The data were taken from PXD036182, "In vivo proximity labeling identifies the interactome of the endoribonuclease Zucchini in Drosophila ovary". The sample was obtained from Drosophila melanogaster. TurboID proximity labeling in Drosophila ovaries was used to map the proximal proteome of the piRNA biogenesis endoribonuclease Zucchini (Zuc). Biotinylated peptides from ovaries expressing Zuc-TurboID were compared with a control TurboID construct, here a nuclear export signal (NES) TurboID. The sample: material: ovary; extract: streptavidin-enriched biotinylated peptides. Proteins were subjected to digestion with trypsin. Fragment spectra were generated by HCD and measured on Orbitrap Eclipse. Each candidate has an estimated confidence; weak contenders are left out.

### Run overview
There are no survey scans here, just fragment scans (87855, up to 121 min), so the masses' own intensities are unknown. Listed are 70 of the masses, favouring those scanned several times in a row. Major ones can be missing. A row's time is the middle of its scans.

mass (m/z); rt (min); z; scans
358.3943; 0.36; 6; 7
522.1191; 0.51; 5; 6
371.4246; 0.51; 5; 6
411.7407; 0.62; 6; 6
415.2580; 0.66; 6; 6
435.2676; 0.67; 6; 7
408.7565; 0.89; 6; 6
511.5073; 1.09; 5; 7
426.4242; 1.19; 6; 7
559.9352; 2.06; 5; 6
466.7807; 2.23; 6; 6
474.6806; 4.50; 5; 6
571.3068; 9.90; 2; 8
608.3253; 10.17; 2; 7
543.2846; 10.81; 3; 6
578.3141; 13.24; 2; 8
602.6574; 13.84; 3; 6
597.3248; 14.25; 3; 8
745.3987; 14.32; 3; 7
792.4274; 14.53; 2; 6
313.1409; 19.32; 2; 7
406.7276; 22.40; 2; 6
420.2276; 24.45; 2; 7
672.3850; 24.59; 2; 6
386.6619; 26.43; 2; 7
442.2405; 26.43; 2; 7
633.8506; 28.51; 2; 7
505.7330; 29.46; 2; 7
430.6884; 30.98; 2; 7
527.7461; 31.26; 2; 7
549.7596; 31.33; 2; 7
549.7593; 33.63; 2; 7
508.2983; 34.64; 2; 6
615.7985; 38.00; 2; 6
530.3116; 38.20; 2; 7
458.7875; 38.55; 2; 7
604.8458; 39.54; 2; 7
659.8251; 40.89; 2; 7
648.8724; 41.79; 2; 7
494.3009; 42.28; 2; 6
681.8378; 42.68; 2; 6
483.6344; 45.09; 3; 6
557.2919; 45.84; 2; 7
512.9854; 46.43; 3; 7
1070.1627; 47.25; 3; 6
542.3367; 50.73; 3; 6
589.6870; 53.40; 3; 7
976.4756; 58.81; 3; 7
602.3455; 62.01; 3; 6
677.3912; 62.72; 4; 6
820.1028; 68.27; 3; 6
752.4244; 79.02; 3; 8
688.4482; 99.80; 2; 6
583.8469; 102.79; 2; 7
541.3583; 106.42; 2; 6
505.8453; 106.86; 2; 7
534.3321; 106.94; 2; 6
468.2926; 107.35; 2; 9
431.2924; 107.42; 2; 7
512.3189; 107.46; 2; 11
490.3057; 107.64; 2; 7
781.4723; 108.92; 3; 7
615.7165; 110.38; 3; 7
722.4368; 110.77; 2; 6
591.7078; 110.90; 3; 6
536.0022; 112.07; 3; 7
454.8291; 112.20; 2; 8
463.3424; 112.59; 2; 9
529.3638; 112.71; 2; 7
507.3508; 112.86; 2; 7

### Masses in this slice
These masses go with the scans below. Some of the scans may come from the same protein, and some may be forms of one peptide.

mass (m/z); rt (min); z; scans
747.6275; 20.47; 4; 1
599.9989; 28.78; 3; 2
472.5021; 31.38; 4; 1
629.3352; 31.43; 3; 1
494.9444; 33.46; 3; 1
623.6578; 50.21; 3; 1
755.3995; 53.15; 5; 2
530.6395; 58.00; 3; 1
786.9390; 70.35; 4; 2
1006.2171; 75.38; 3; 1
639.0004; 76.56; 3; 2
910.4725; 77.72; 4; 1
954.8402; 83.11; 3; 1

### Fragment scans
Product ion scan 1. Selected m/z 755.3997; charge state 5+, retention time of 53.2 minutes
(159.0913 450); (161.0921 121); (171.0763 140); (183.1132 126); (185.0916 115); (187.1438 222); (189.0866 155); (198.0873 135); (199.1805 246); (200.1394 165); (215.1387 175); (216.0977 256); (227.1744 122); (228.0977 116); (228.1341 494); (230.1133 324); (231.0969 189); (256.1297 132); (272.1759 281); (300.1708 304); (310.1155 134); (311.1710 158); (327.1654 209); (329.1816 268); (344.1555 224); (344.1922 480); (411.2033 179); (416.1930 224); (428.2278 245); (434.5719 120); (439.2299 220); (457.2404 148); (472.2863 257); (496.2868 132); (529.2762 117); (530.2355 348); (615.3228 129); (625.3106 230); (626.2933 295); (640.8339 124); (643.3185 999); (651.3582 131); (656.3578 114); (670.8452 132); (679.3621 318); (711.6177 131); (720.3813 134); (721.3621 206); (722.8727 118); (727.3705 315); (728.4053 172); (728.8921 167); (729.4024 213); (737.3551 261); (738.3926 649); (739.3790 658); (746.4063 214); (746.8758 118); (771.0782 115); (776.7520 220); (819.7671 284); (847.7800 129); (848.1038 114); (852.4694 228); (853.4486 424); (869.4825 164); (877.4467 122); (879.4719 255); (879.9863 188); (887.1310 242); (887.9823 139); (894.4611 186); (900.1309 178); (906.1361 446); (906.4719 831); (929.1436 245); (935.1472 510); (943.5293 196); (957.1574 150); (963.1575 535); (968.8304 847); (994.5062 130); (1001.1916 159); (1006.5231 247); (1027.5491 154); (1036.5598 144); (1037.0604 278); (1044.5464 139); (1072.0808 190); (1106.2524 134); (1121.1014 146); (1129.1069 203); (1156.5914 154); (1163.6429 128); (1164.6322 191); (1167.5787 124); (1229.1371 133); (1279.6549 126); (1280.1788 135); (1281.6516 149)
Putative peptide: unknown

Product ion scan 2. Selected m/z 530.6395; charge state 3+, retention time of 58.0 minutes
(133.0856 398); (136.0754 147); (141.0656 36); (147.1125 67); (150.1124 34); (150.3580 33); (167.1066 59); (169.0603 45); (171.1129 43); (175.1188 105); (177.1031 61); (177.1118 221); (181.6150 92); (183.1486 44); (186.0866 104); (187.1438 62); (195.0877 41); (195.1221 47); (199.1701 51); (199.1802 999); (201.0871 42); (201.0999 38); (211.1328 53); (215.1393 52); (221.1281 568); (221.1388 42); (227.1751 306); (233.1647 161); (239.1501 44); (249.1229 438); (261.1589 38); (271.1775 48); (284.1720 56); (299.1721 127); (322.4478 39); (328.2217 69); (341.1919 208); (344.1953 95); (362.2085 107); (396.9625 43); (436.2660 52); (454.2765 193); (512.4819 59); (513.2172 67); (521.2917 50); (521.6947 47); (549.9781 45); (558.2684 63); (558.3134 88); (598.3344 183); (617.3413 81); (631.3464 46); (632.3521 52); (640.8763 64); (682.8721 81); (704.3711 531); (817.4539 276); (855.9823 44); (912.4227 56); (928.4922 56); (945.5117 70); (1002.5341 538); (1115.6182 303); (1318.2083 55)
Putative peptide: LITFLGQISYLGHK - confident
Protein: GM03859p (Kots, Q8T3N7)
Assignments: 136.0754 -> Y immonium | 147.1125 -> y1 | 171.1129 -> internal LG | 186.0866 -> internal GQ | 187.1438 -> internal IT-CO | 195.0877 -> internal GH | 199.1802 -> a2 | 215.1393 -> internal IT | 221.1281 -> internal TF-CO | 227.1751 -> b2 | 233.1647 -> internal FL-CO | 249.1229 -> internal TF | 261.1589 -> internal FL | 284.1720 -> y2 | 299.1721 -> internal LGQ | 328.2217 -> b3 | 341.1919 -> y3 | 344.1953 -> internal ITF-H2O | 362.2085 -> internal ITF | 436.2660 -> y4-H2O | 454.2765 -> y4 | 558.3134 -> y10++ | 617.3413 -> y5 | 704.3711 -> y6 | 817.4539 -> y7 | 928.4922 -> y8-NH3 | 945.5117 -> y8 | 1002.5341 -> y9 | 1115.6182 -> y10

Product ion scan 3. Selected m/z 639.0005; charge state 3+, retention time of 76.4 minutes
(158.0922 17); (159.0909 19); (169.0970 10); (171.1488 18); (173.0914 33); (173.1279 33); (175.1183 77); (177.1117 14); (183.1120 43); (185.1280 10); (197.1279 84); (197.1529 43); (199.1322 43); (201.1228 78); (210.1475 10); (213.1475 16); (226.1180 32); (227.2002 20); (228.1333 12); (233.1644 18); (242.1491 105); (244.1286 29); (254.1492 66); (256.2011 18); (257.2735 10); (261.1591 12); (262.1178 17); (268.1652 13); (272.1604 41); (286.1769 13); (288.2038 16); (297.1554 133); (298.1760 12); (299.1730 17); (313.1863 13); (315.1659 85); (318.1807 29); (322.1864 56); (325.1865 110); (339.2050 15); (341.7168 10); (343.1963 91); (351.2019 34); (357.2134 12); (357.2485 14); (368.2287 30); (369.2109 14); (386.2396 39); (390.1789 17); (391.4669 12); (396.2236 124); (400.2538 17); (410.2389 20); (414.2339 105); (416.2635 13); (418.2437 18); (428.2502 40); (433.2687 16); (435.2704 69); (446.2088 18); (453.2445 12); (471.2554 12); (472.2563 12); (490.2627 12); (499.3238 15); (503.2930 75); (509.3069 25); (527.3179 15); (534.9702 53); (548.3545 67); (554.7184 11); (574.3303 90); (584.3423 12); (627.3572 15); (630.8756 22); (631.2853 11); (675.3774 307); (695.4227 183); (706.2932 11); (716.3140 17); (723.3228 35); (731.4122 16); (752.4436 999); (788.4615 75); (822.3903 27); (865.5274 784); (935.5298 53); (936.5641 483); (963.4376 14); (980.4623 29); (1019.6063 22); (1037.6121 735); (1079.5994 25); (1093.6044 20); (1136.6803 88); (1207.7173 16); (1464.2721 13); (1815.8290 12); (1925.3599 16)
Putative peptide: FNQWFVSAFITASQIR - probable
Protein: Probable trafficking protein particle complex subunit 2 (Trs20, Q9VUZ1)
Assignments: 158.0922 -> y1-NH3 | 159.0909 -> W immonium | 175.1183 -> y1 | 262.1178 -> b2 | 288.2038 -> y2 | 390.1789 -> b3 | 416.2635 -> y3 | 503.2930 -> y4 | 574.3303 -> y5 | 675.3774 -> y6 | 706.2932 -> b5-NH3 | 723.3228 -> b5 | 788.4615 -> y7 | 822.3903 -> b6 | 935.5298 -> y8 | 963.4376 -> b8-NH3 | 980.4623 -> b8 | 1093.6044 -> y10
Likely also present: AAVTAIGFILFR, 2+, precursor 639.88. Ions: 242.1491 -> b3 | 322.1864 -> y2 | 343.1963 -> b4 | 414.2339 -> b5 | 435.2704 -> y3 | 527.3179 -> b6 | 548.3545 -> y4 | 584.3423 -> b7 | 695.4227 -> y5 | 731.4122 -> b8 | 752.4436 -> y6 | 865.5274 -> y7 | 936.5641 -> y8 | 1037.6121 -> y9 | 1136.6803 -> y10 | 1207.7173 -> y11

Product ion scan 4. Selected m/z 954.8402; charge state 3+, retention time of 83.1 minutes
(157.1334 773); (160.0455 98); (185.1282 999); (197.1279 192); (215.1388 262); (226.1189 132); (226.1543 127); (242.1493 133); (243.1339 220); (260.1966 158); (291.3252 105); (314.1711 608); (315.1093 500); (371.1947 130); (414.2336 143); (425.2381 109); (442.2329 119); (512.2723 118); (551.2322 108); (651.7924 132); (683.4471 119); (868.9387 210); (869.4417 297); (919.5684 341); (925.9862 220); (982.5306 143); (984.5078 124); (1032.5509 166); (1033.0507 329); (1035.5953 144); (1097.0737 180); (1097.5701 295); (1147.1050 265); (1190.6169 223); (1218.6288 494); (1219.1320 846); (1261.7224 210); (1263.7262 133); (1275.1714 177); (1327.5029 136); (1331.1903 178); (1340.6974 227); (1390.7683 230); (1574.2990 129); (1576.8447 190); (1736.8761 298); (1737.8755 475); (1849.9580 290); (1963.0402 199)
Putative peptide: ALELGSVETLIC(+57.02)WENLDIQRYVLK - confident
Protein: Eukaryotic peptide chain release factor subunit 1 (eRF1, Q9VPH7)
Assignments: 157.1334 -> a2 | 185.1282 -> b2 | 197.1279 -> internal TL-H2O | 215.1388 -> internal TL | 242.1493 -> internal IQ | 243.1339 -> internal LE | 260.1966 -> y2 | 314.1711 -> b3 | 868.9387 -> y13++ | 869.4417 -> y13++ M+1 | 919.5684 -> y7 | 1032.5509 -> y16++ | 1033.0507 -> y16++ M+1 | 1097.0737 -> y17++ | 1097.5701 -> y17++ M+1 | 1218.6288 -> y20++ | 1219.1320 -> y20++ M+1 | 1261.7224 -> y10 | 1275.1714 -> y21++ | 1331.1903 -> y22-NH3++ | 1390.7683 -> y11 | 1576.8447 -> y12 | 1736.8761 -> y13 | 1737.8755 -> y13 M+1 | 1849.9580 -> y14 | 1963.0402 -> y15

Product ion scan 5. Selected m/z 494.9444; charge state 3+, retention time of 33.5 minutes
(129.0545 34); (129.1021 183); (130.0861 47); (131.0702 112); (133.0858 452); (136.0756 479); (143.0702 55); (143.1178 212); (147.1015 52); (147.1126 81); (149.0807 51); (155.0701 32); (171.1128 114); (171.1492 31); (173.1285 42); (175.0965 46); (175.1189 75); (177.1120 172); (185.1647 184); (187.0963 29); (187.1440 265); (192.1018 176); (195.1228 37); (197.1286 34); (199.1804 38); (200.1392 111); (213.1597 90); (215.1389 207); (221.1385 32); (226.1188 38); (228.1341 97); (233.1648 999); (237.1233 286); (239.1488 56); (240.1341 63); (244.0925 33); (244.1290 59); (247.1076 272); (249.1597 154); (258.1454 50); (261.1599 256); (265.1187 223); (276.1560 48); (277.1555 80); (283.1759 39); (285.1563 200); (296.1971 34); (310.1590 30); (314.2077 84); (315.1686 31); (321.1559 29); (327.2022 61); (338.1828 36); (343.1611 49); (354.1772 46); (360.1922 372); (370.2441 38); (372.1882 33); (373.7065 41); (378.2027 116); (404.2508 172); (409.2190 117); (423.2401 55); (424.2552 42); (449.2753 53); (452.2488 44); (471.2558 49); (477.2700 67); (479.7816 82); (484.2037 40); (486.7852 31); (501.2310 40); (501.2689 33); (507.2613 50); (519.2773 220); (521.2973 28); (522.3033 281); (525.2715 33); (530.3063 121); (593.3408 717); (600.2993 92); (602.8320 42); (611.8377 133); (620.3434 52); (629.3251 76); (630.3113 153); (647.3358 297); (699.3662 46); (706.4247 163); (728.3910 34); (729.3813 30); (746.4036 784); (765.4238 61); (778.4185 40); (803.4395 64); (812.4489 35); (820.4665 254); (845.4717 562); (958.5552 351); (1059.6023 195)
Putative peptide: FLYTLVVQDKEK - confident
Protein: Large ribosomal subunit protein eL38 (RpL38, Q9W5N2)
Assignments: 129.1021 -> y1-H2O | 130.0861 -> y1-NH3 | 136.0756 -> Y immonium | 147.1126 -> y1 | 185.1647 -> internal LV-CO | 187.1440 -> internal TL-CO | 197.1286 -> internal TL-H2O | 200.1392 -> internal VQ-CO | 213.1597 -> internal LV | 215.1389 -> internal TL | 228.1341 -> internal VQ | 233.1648 -> a2 | 237.1233 -> internal YT-CO | 244.0925 -> internal QD | 244.1290 -> internal DK | 247.1076 -> internal YT-H2O | 249.1597 -> internal LY-CO | 258.1454 -> y2-H2O | 261.1599 -> b2 | 265.1187 -> internal YT | 276.1560 -> y2 | 277.1555 -> internal LY | 296.1971 -> internal TLV-H2O | 314.2077 -> internal TLV | 315.1686 -> y5-H2O++ | 327.2022 -> internal VVQ | 343.1611 -> internal VQD | 360.1922 -> internal LYT-H2O | 372.1882 -> internal QDK | 373.7065 -> y6++ | 378.2027 -> internal LYT | 404.2508 -> y3 | 423.2401 -> y7++ | 471.2558 -> internal VQDK | 477.2700 -> internal YTLV | 479.7816 -> y8++ | 501.2310 -> internal QDKE | 501.2689 -> y4-H2O | 507.2613 -> b4-H2O | 519.2773 -> y4 | 521.2973 -> y9-H2O++ | 525.2715 -> b4 | 530.3063 -> y9++ | 602.8320 -> y10-H2O++ | 611.8377 -> y10++ | 620.3434 -> b5-H2O | 629.3251 -> y5-H2O | 630.3113 -> y5-NH3 | 647.3358 -> y5 | 728.3910 -> y6-H2O | 729.3813 -> y6-NH3 | 746.4036 -> y6 | 845.4717 -> y7 | 958.5552 -> y8 | 1059.6023 -> y9

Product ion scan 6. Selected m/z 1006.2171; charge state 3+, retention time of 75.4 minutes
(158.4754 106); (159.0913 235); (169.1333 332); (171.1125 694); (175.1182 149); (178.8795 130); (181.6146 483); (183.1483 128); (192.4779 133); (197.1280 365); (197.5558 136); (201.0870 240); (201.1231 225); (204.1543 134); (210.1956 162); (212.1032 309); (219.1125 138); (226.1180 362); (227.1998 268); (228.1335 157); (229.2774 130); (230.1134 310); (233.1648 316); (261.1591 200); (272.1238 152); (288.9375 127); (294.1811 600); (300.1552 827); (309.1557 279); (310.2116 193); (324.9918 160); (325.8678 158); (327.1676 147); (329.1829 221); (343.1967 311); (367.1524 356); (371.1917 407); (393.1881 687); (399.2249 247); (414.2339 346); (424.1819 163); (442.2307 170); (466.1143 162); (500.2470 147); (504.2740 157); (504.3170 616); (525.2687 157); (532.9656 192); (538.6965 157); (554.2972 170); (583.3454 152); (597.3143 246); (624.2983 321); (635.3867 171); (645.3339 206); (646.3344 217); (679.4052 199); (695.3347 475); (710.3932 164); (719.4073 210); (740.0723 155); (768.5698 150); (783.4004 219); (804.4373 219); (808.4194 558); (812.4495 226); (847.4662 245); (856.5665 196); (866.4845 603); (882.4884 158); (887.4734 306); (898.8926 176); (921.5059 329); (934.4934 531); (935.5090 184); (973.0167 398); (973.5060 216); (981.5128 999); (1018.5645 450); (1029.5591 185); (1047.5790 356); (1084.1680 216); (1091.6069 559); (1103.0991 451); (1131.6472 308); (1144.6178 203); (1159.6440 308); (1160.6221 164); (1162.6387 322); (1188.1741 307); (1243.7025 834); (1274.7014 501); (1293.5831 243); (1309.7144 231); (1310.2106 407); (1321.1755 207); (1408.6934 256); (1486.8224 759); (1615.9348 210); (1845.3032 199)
Putative peptide: VAEVATQLFITNDKPNIAGLILAGSADFK - confident
Protein: Eukaryotic peptide chain release factor subunit 1 (eRF1, Q9VPH7)
Assignments: 171.1125 -> b2 | 294.1811 -> y2 | 300.1552 -> b3 | 329.1829 -> internal ITN | 343.1967 -> internal TQL | 371.1917 -> internal AEVA | 399.2249 -> b4 | 414.2339 -> internal ATQL | 624.2983 -> y6 | 695.3347 -> y7 | 808.4194 -> y8 | 812.4495 -> b8 | 921.5059 -> y9 | 973.0167 -> y19++ | 1029.5591 -> y20++ | 1091.6069 -> y11 | 1103.0991 -> y21++ | 1159.6440 -> y22++ | 1162.6387 -> y12 | 1188.1741 -> b23-H2O++ | 1309.7144 -> y25++ | 1310.2106 -> y25++ M+1 | 1486.8224 -> y15
Likely also present: AFIGHALGVDPQTVQIPVIGGHSGVTILPVLSQSQPLFK, 4+, precursor 1006.06. Ions: 219.1125 -> b2 | 504.3170 -> y4 | 597.3143 -> b6 | 710.3932 -> b7 | 719.4073 -> y6 | 847.4662 -> y7 | 866.4845 -> b9 | 934.4934 -> y8 | 981.5128 -> b10 | 1047.5790 -> y9 | 1243.7025 -> y11

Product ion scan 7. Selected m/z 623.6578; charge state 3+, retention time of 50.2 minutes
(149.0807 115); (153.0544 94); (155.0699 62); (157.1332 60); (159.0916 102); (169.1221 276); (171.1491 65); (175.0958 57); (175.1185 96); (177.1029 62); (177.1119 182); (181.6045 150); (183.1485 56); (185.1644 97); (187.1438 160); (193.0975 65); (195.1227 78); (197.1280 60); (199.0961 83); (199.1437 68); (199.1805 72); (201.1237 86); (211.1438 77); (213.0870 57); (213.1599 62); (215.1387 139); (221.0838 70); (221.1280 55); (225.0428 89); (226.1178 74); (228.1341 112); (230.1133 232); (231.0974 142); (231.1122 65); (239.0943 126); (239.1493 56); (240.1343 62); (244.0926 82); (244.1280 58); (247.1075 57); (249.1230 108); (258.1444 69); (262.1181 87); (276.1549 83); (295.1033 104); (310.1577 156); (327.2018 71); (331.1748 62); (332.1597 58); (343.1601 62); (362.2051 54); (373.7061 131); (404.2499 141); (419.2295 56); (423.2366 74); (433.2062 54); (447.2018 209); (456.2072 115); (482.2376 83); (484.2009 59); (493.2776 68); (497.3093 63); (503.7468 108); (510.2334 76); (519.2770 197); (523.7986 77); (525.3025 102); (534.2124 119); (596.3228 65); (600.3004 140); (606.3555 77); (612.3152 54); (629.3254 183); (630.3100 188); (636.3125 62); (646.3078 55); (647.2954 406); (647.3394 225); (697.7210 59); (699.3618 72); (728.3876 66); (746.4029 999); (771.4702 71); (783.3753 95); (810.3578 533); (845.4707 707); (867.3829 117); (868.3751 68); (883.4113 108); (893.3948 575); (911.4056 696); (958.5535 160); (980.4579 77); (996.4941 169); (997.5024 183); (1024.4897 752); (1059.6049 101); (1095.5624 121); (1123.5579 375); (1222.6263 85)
Against scan 5, the neutral mass is about 386.14 Da heavier. Recurring here: scan 5's y4, y5, y6, y6++, y7, y7++, y8 and y9. Moved by the same mass: scan 5's b2 to 647.2954 (b5 here), b4 to 911.4056 (b7 here).
Putative peptide: C(+39.99)SRFLYTLVVQDKEK - likely
Protein: Large ribosomal subunit protein eL38 (RpL38, Q9W5N2), if the peptide is right
Assignments: 171.1491 -> internal VV-CO | 185.1644 -> internal LV-CO | 187.1438 -> internal TL-CO | 197.1280 -> internal TL-H2O | 199.1437 -> internal VV | 213.1599 -> internal LV | 215.1387 -> internal TL | 228.1341 -> internal VQ | 244.0926 -> internal QD | 244.1280 -> internal DK | 258.1444 -> y2-H2O | 276.1549 -> y2 | 327.2018 -> internal VVQ | 343.1601 -> internal VQD | 373.7061 -> y6++ | 404.2499 -> y3 | 423.2366 -> y7++ | 447.2018 -> b7-H2O++ | 456.2072 -> b7++ | 503.7468 -> b8-H2O++ | 519.2770 -> y4 | 534.2124 -> b4 | 629.3254 -> y5-H2O | 630.3100 -> y5-NH3 | 647.2954 -> b5 | 647.3394 -> y5 | 728.3876 -> y6-H2O | 746.4029 -> y6 | 810.3578 -> b6 | 845.4707 -> y7 | 883.4113 -> a7 | 893.3948 -> b7-H2O | 911.4056 -> b7 | 958.5535 -> y8 | 996.4941 -> a8 | 997.5024 -> a8 M+1 | 1024.4897 -> b8 | 1059.6049 -> y9 | 1095.5624 -> a9 | 1123.5579 -> b9 | 1222.6263 -> b10

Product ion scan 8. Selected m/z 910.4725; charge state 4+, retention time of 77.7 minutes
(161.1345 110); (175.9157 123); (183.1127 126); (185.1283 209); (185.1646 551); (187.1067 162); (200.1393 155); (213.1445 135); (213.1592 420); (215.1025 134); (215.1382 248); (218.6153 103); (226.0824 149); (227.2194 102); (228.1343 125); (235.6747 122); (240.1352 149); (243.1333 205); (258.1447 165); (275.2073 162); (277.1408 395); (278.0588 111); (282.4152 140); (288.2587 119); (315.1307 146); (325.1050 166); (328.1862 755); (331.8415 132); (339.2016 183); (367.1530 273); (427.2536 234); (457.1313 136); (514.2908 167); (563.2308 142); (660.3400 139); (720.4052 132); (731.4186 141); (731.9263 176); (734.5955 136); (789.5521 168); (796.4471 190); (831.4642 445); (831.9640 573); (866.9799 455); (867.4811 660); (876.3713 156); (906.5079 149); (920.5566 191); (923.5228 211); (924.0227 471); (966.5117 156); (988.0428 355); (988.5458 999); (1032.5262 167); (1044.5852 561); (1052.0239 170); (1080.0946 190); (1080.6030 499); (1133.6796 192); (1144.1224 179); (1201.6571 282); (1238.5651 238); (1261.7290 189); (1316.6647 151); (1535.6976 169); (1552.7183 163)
Putative peptide: LVDVSYGGENGFNQAIELAAESLQNVKFIQEKK - confident
Protein: Eukaryotic peptide chain release factor subunit 1 (eRF1, Q9VPH7)
Assignments: 185.1646 -> a2 | 213.1592 -> b2 | 258.1447 -> y4-NH3++ | 275.2073 -> y2 | 328.1862 -> b3 | 427.2536 -> b4 | 514.2908 -> b5 | 720.4052 -> y19+++ | 731.4186 -> y12++ | 731.9263 -> y12++ M+1 | 831.4642 -> y14++ | 831.9640 -> y14++ M+1 | 866.9799 -> y15++ | 867.4811 -> y15++ M+1 | 920.5566 -> y7 | 923.5228 -> y16++ | 988.0428 -> y17++ | 1044.5852 -> y18++ | 1080.0946 -> y19++ | 1238.5651 -> b12 | 1261.7290 -> y10

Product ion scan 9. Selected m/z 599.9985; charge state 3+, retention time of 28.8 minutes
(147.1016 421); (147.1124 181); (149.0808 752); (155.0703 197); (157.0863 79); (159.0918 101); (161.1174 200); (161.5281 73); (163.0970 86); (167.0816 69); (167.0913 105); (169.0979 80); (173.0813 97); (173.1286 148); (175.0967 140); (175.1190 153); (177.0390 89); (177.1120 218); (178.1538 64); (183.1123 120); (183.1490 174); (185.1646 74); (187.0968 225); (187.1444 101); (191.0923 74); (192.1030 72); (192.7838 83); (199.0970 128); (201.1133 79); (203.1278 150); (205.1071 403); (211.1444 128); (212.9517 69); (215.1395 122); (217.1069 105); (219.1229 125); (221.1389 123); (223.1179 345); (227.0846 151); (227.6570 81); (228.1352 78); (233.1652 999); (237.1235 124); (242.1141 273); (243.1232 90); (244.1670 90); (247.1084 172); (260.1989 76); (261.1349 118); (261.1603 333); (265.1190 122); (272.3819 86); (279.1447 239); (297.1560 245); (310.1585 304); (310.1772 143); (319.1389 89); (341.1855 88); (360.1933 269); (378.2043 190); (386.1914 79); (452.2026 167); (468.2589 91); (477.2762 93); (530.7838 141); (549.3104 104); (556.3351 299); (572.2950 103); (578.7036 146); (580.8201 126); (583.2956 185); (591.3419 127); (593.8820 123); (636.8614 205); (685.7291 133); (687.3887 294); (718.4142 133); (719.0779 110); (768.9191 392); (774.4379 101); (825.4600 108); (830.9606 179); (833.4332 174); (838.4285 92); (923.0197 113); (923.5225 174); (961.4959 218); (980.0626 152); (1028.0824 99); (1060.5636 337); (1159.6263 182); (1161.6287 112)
Putative peptide: FLYTLVVQDKEKADK at M+1 - confident
Protein: Large ribosomal subunit protein eL38 (RpL38, Q9W5N2)
Assignments: 147.1124 -> y1 | 167.0913 -> y3++ | 233.1652 -> a2 | 261.1603 -> b2 | 360.1933 -> internal LYT-H2O | 378.2043 -> internal LYT | 530.7838 -> y9++ | 572.2950 -> y5-H2O | 636.8614 -> y11++ | 687.3887 -> y12++ | 718.4142 -> y6 | 768.9191 -> y13++ | 825.4600 -> y14++ | 833.4332 -> y7 | 961.4959 -> y8 | 1060.5636 -> y9 | 1159.6263 -> y10

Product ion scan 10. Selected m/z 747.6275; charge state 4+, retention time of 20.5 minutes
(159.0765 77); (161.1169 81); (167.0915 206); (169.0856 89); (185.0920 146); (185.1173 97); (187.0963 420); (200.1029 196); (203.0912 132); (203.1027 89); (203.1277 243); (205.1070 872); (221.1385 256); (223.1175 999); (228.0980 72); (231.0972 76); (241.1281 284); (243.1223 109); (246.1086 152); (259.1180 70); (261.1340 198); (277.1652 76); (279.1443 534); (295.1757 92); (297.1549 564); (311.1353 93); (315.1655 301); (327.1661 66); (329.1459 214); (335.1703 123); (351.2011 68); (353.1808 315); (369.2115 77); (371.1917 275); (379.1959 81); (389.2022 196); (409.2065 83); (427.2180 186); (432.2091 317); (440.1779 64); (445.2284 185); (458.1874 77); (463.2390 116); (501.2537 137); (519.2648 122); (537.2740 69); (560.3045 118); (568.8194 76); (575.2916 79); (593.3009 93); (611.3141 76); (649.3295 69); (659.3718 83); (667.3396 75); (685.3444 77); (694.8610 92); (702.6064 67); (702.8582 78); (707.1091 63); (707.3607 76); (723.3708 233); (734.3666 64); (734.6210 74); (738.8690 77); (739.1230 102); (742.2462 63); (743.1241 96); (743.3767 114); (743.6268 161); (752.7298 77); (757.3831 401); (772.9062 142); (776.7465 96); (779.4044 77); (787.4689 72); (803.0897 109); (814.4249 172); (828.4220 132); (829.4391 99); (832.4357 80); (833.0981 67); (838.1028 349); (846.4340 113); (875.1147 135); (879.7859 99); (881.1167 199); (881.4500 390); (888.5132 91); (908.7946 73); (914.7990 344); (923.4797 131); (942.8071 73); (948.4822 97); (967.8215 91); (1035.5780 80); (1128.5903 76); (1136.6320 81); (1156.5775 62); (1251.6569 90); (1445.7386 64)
Putative peptide: no confident match

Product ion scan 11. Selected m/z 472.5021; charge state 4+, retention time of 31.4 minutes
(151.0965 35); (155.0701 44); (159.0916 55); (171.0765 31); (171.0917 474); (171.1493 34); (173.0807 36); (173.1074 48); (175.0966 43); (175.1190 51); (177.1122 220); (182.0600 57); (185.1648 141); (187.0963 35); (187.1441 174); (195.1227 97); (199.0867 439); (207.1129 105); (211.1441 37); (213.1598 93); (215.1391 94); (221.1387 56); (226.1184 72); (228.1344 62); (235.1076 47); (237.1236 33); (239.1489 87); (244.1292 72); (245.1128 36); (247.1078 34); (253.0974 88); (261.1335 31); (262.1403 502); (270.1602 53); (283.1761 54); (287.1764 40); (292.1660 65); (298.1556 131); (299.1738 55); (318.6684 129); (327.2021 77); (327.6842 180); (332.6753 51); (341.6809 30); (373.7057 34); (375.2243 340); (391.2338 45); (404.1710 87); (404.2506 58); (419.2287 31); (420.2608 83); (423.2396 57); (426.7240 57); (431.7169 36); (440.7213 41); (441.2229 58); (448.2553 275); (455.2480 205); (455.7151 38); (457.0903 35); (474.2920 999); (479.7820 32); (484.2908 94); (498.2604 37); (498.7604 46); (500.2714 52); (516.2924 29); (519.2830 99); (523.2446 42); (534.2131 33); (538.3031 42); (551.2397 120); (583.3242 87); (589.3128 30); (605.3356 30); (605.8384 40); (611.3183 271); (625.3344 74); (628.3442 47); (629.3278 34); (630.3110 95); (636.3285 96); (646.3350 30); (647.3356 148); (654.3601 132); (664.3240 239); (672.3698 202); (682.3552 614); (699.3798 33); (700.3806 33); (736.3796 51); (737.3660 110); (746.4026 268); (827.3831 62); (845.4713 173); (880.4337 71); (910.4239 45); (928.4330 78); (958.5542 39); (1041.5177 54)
Putative peptide: C(+57.02)SRFLYTLVVQDKEK at M+1 - confident
Protein: Large ribosomal subunit protein eL38 (RpL38, Q9W5N2)
Assignments: 373.7057 -> y6++ | 404.1710 -> b3 | 404.2506 -> y3 | 423.2396 -> y7++ | 455.7151 -> b7-H2O++ | 479.7820 -> y8++ | 523.2446 -> a4 | 534.2131 -> b4-NH3 | 551.2397 -> b4 | 629.3278 -> y5-H2O | 630.3110 -> y5-NH3 | 636.3285 -> a5 | 647.3356 -> y5 | 664.3240 -> b5 | 746.4026 -> y6 | 827.3831 -> b6 | 845.4713 -> y7 | 910.4239 -> b7-H2O | 928.4330 -> b7 | 958.5542 -> y8 | 1041.5177 -> b8

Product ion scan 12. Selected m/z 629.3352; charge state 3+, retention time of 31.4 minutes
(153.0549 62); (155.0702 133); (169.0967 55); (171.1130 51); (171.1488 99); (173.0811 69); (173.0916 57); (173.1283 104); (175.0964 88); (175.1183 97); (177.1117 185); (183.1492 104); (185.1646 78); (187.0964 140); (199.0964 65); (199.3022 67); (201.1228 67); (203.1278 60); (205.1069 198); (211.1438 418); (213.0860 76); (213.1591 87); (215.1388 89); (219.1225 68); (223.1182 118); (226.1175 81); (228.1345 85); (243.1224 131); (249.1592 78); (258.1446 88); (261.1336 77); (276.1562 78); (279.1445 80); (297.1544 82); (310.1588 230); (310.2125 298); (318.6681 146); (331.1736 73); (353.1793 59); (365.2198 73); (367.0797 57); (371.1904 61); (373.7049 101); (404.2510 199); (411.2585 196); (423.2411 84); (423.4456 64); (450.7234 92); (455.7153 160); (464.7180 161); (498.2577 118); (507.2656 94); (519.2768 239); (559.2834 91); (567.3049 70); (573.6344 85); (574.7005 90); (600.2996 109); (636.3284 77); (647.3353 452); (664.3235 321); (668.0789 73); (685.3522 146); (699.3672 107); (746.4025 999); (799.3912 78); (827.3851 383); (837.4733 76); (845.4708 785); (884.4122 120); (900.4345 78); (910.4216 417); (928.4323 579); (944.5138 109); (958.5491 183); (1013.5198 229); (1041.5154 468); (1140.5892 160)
Relative to scan 5, the neutral mass is about 403.17 Da heavier. The peaks in common include scan 5's y3, y4, y5, y6, y6++, y7, y7++ and y8. Shifted by that mass: that scan's b2 to 664.3235 (b5 here), b4 to 928.4323 (b7 here).
Putative peptide: C(+57.02)SRFLYTLVVQDKEK - confident
Protein: Large ribosomal subunit protein eL38 (RpL38, Q9W5N2)
Assignments: 185.1646 -> internal LV-CO | 213.1591 -> internal LV | 215.1388 -> internal TL | 228.1345 -> internal VQ | 258.1446 -> y2-H2O | 276.1562 -> y2 | 373.7049 -> y6++ | 404.2510 -> y3 | 423.2411 -> y7++ | 455.7153 -> b7-H2O++ | 464.7180 -> b7++ | 519.2768 -> y4 | 636.3284 -> a5 | 647.3353 -> y5 | 664.3235 -> b5 | 746.4025 -> y6 | 799.3912 -> a6 | 827.3851 -> b6 | 845.4708 -> y7 | 900.4345 -> a7 | 910.4216 -> b7-H2O | 928.4323 -> b7 | 958.5491 -> y8 | 1013.5198 -> a8 | 1041.5154 -> b8 | 1140.5892 -> b9

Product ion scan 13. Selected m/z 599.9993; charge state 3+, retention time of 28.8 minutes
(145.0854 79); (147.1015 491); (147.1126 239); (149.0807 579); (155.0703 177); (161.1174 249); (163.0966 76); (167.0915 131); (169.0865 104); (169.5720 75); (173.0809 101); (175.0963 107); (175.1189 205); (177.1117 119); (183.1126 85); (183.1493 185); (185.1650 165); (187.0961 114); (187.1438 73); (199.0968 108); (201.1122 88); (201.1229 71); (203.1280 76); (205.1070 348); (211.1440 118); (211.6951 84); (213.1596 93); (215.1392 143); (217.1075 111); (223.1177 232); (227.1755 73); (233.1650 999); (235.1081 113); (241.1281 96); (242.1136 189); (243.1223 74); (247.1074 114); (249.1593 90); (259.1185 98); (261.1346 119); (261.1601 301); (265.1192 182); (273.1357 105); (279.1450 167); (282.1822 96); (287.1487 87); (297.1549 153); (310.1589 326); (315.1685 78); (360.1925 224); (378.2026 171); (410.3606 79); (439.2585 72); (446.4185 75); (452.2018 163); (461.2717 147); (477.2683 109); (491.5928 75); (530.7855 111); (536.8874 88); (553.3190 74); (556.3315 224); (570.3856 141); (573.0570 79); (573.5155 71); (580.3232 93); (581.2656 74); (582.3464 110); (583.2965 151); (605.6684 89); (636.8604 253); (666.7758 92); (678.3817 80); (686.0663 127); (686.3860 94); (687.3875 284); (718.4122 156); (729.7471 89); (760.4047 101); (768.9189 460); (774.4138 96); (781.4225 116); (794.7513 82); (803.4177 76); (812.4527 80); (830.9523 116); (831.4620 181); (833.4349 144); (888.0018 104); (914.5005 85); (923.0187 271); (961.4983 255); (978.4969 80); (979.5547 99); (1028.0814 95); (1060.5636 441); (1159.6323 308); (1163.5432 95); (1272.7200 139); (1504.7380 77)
Putative peptide: FLYTLVVQDKEKADK at M+1 - confident
Protein: Large ribosomal subunit protein eL38 (RpL38, Q9W5N2)
Assignments: 147.1126 -> y1 | 167.0915 -> y3++ | 233.1650 -> a2 | 261.1601 -> b2 | 287.1487 -> y5-NH3++ | 315.1685 -> y3-H2O | 360.1925 -> internal LYT-H2O | 378.2026 -> internal LYT | 461.2717 -> y4 | 477.2683 -> internal YTLV | 530.7855 -> y9++ | 580.3232 -> y10++ | 636.8604 -> y11++ | 678.3817 -> y12-H2O++ | 687.3875 -> y12++ | 718.4122 -> y6 | 760.4047 -> y13-NH3++ | 768.9189 -> y13++ | 833.4349 -> y7 | 961.4983 -> y8 | 1060.5636 -> y9 | 1159.6323 -> y10 | 1272.7200 -> y11

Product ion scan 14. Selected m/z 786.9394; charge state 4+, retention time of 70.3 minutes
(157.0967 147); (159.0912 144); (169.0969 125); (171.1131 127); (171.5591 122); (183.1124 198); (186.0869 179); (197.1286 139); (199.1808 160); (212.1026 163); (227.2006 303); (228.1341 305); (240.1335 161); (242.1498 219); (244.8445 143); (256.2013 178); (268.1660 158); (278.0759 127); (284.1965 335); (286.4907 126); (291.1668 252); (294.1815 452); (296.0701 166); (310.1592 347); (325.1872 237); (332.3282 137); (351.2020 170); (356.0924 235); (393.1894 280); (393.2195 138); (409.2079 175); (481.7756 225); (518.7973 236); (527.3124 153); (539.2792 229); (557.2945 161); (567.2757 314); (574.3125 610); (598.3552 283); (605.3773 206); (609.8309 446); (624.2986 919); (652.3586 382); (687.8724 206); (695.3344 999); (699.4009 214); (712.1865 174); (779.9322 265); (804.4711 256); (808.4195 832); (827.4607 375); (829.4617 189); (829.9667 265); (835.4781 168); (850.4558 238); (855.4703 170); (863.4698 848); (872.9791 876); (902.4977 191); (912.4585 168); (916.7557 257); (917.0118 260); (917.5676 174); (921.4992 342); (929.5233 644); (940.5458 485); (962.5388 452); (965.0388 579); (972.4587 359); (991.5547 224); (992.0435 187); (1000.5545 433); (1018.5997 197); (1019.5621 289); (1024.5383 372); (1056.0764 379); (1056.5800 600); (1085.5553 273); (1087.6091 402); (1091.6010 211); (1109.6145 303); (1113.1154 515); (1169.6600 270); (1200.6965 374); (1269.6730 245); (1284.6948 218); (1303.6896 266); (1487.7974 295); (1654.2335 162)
Against scan 6, the neutral mass is about 128.10 Da heavier. Shared peaks include scan 6's y2, y6, y7, y8, y9 and y11. Moved by the same mass: scan 6's b4 to 527.3124 (b5 here), b8 to 940.5458 (b9 here).
Putative peptide: KVAEVATQLFITNDKPNIAGLILAGSADFK - confident
Protein: Eukaryotic peptide chain release factor subunit 1 (eRF1, Q9VPH7)
Assignments: 242.1498 -> internal IAG | 284.1965 -> internal GLI | 291.1668 -> b6-NH3++ | 294.1815 -> y2 | 325.1872 -> internal PNI | 409.2079 -> y3 | 527.3124 -> b5 | 567.2757 -> y5 | 598.3552 -> b6 | 624.2986 -> y6 | 695.3344 -> y7 | 699.4009 -> b7 | 808.4195 -> y8 | 827.4607 -> b8 | 921.4992 -> y9 | 940.5458 -> b9 | 992.0435 -> b18++ | 1056.0764 -> b20++ | 1056.5800 -> b20++ M+1 | 1087.6091 -> b10 | 1091.6010 -> y11 | 1200.6965 -> b11

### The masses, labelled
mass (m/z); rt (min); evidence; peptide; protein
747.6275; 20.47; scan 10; unknown; -
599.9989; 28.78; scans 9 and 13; FLYTLVVQDKEKADK at M+1; RpL38
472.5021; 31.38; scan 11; C(+57.02)SRFLYTLVVQDKEK at M+1; RpL38
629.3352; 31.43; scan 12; C(+57.02)SRFLYTLVVQDKEK; RpL38
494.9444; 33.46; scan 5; FLYTLVVQDKEK; RpL38
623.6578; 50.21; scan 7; C(+39.99)SRFLYTLVVQDKEK (uncertain); RpL38, if the peptide is right
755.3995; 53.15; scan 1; unknown; -
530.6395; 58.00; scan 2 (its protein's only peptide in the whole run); LITFLGQISYLGHK; Kots (rests on one peptide)
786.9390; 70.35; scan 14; KVAEVATQLFITNDKPNIAGLILAGSADFK; eRF1
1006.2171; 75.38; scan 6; VAEVATQLFITNDKPNIAGLILAGSADFK; eRF1
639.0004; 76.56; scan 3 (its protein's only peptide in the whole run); FNQWFVSAFITASQIR; Trs20 (rests on one peptide)
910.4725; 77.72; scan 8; LVDVSYGGENGFNQAIELAAESLQNVKFIQEKK; eRF1
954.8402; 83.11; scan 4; ALELGSVETLIC(+57.02)WENLDIQRYVLK; eRF1

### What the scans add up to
- Scans 4, 6, 8 and 14: 4 peptides of Eukaryotic peptide chain release factor subunit 1 (eRF1, Q9VPH7). These scans cover residues 204-233, 253-285 and 311-334 of its 438 residues.
- Scans 5, 9, 11, 12 and 13: 3 peptides of Large ribosomal subunit protein eL38 (RpL38, Q9W5N2). These scans cover residues 38-55 of its 70 residues. Scan 7 may belong here too.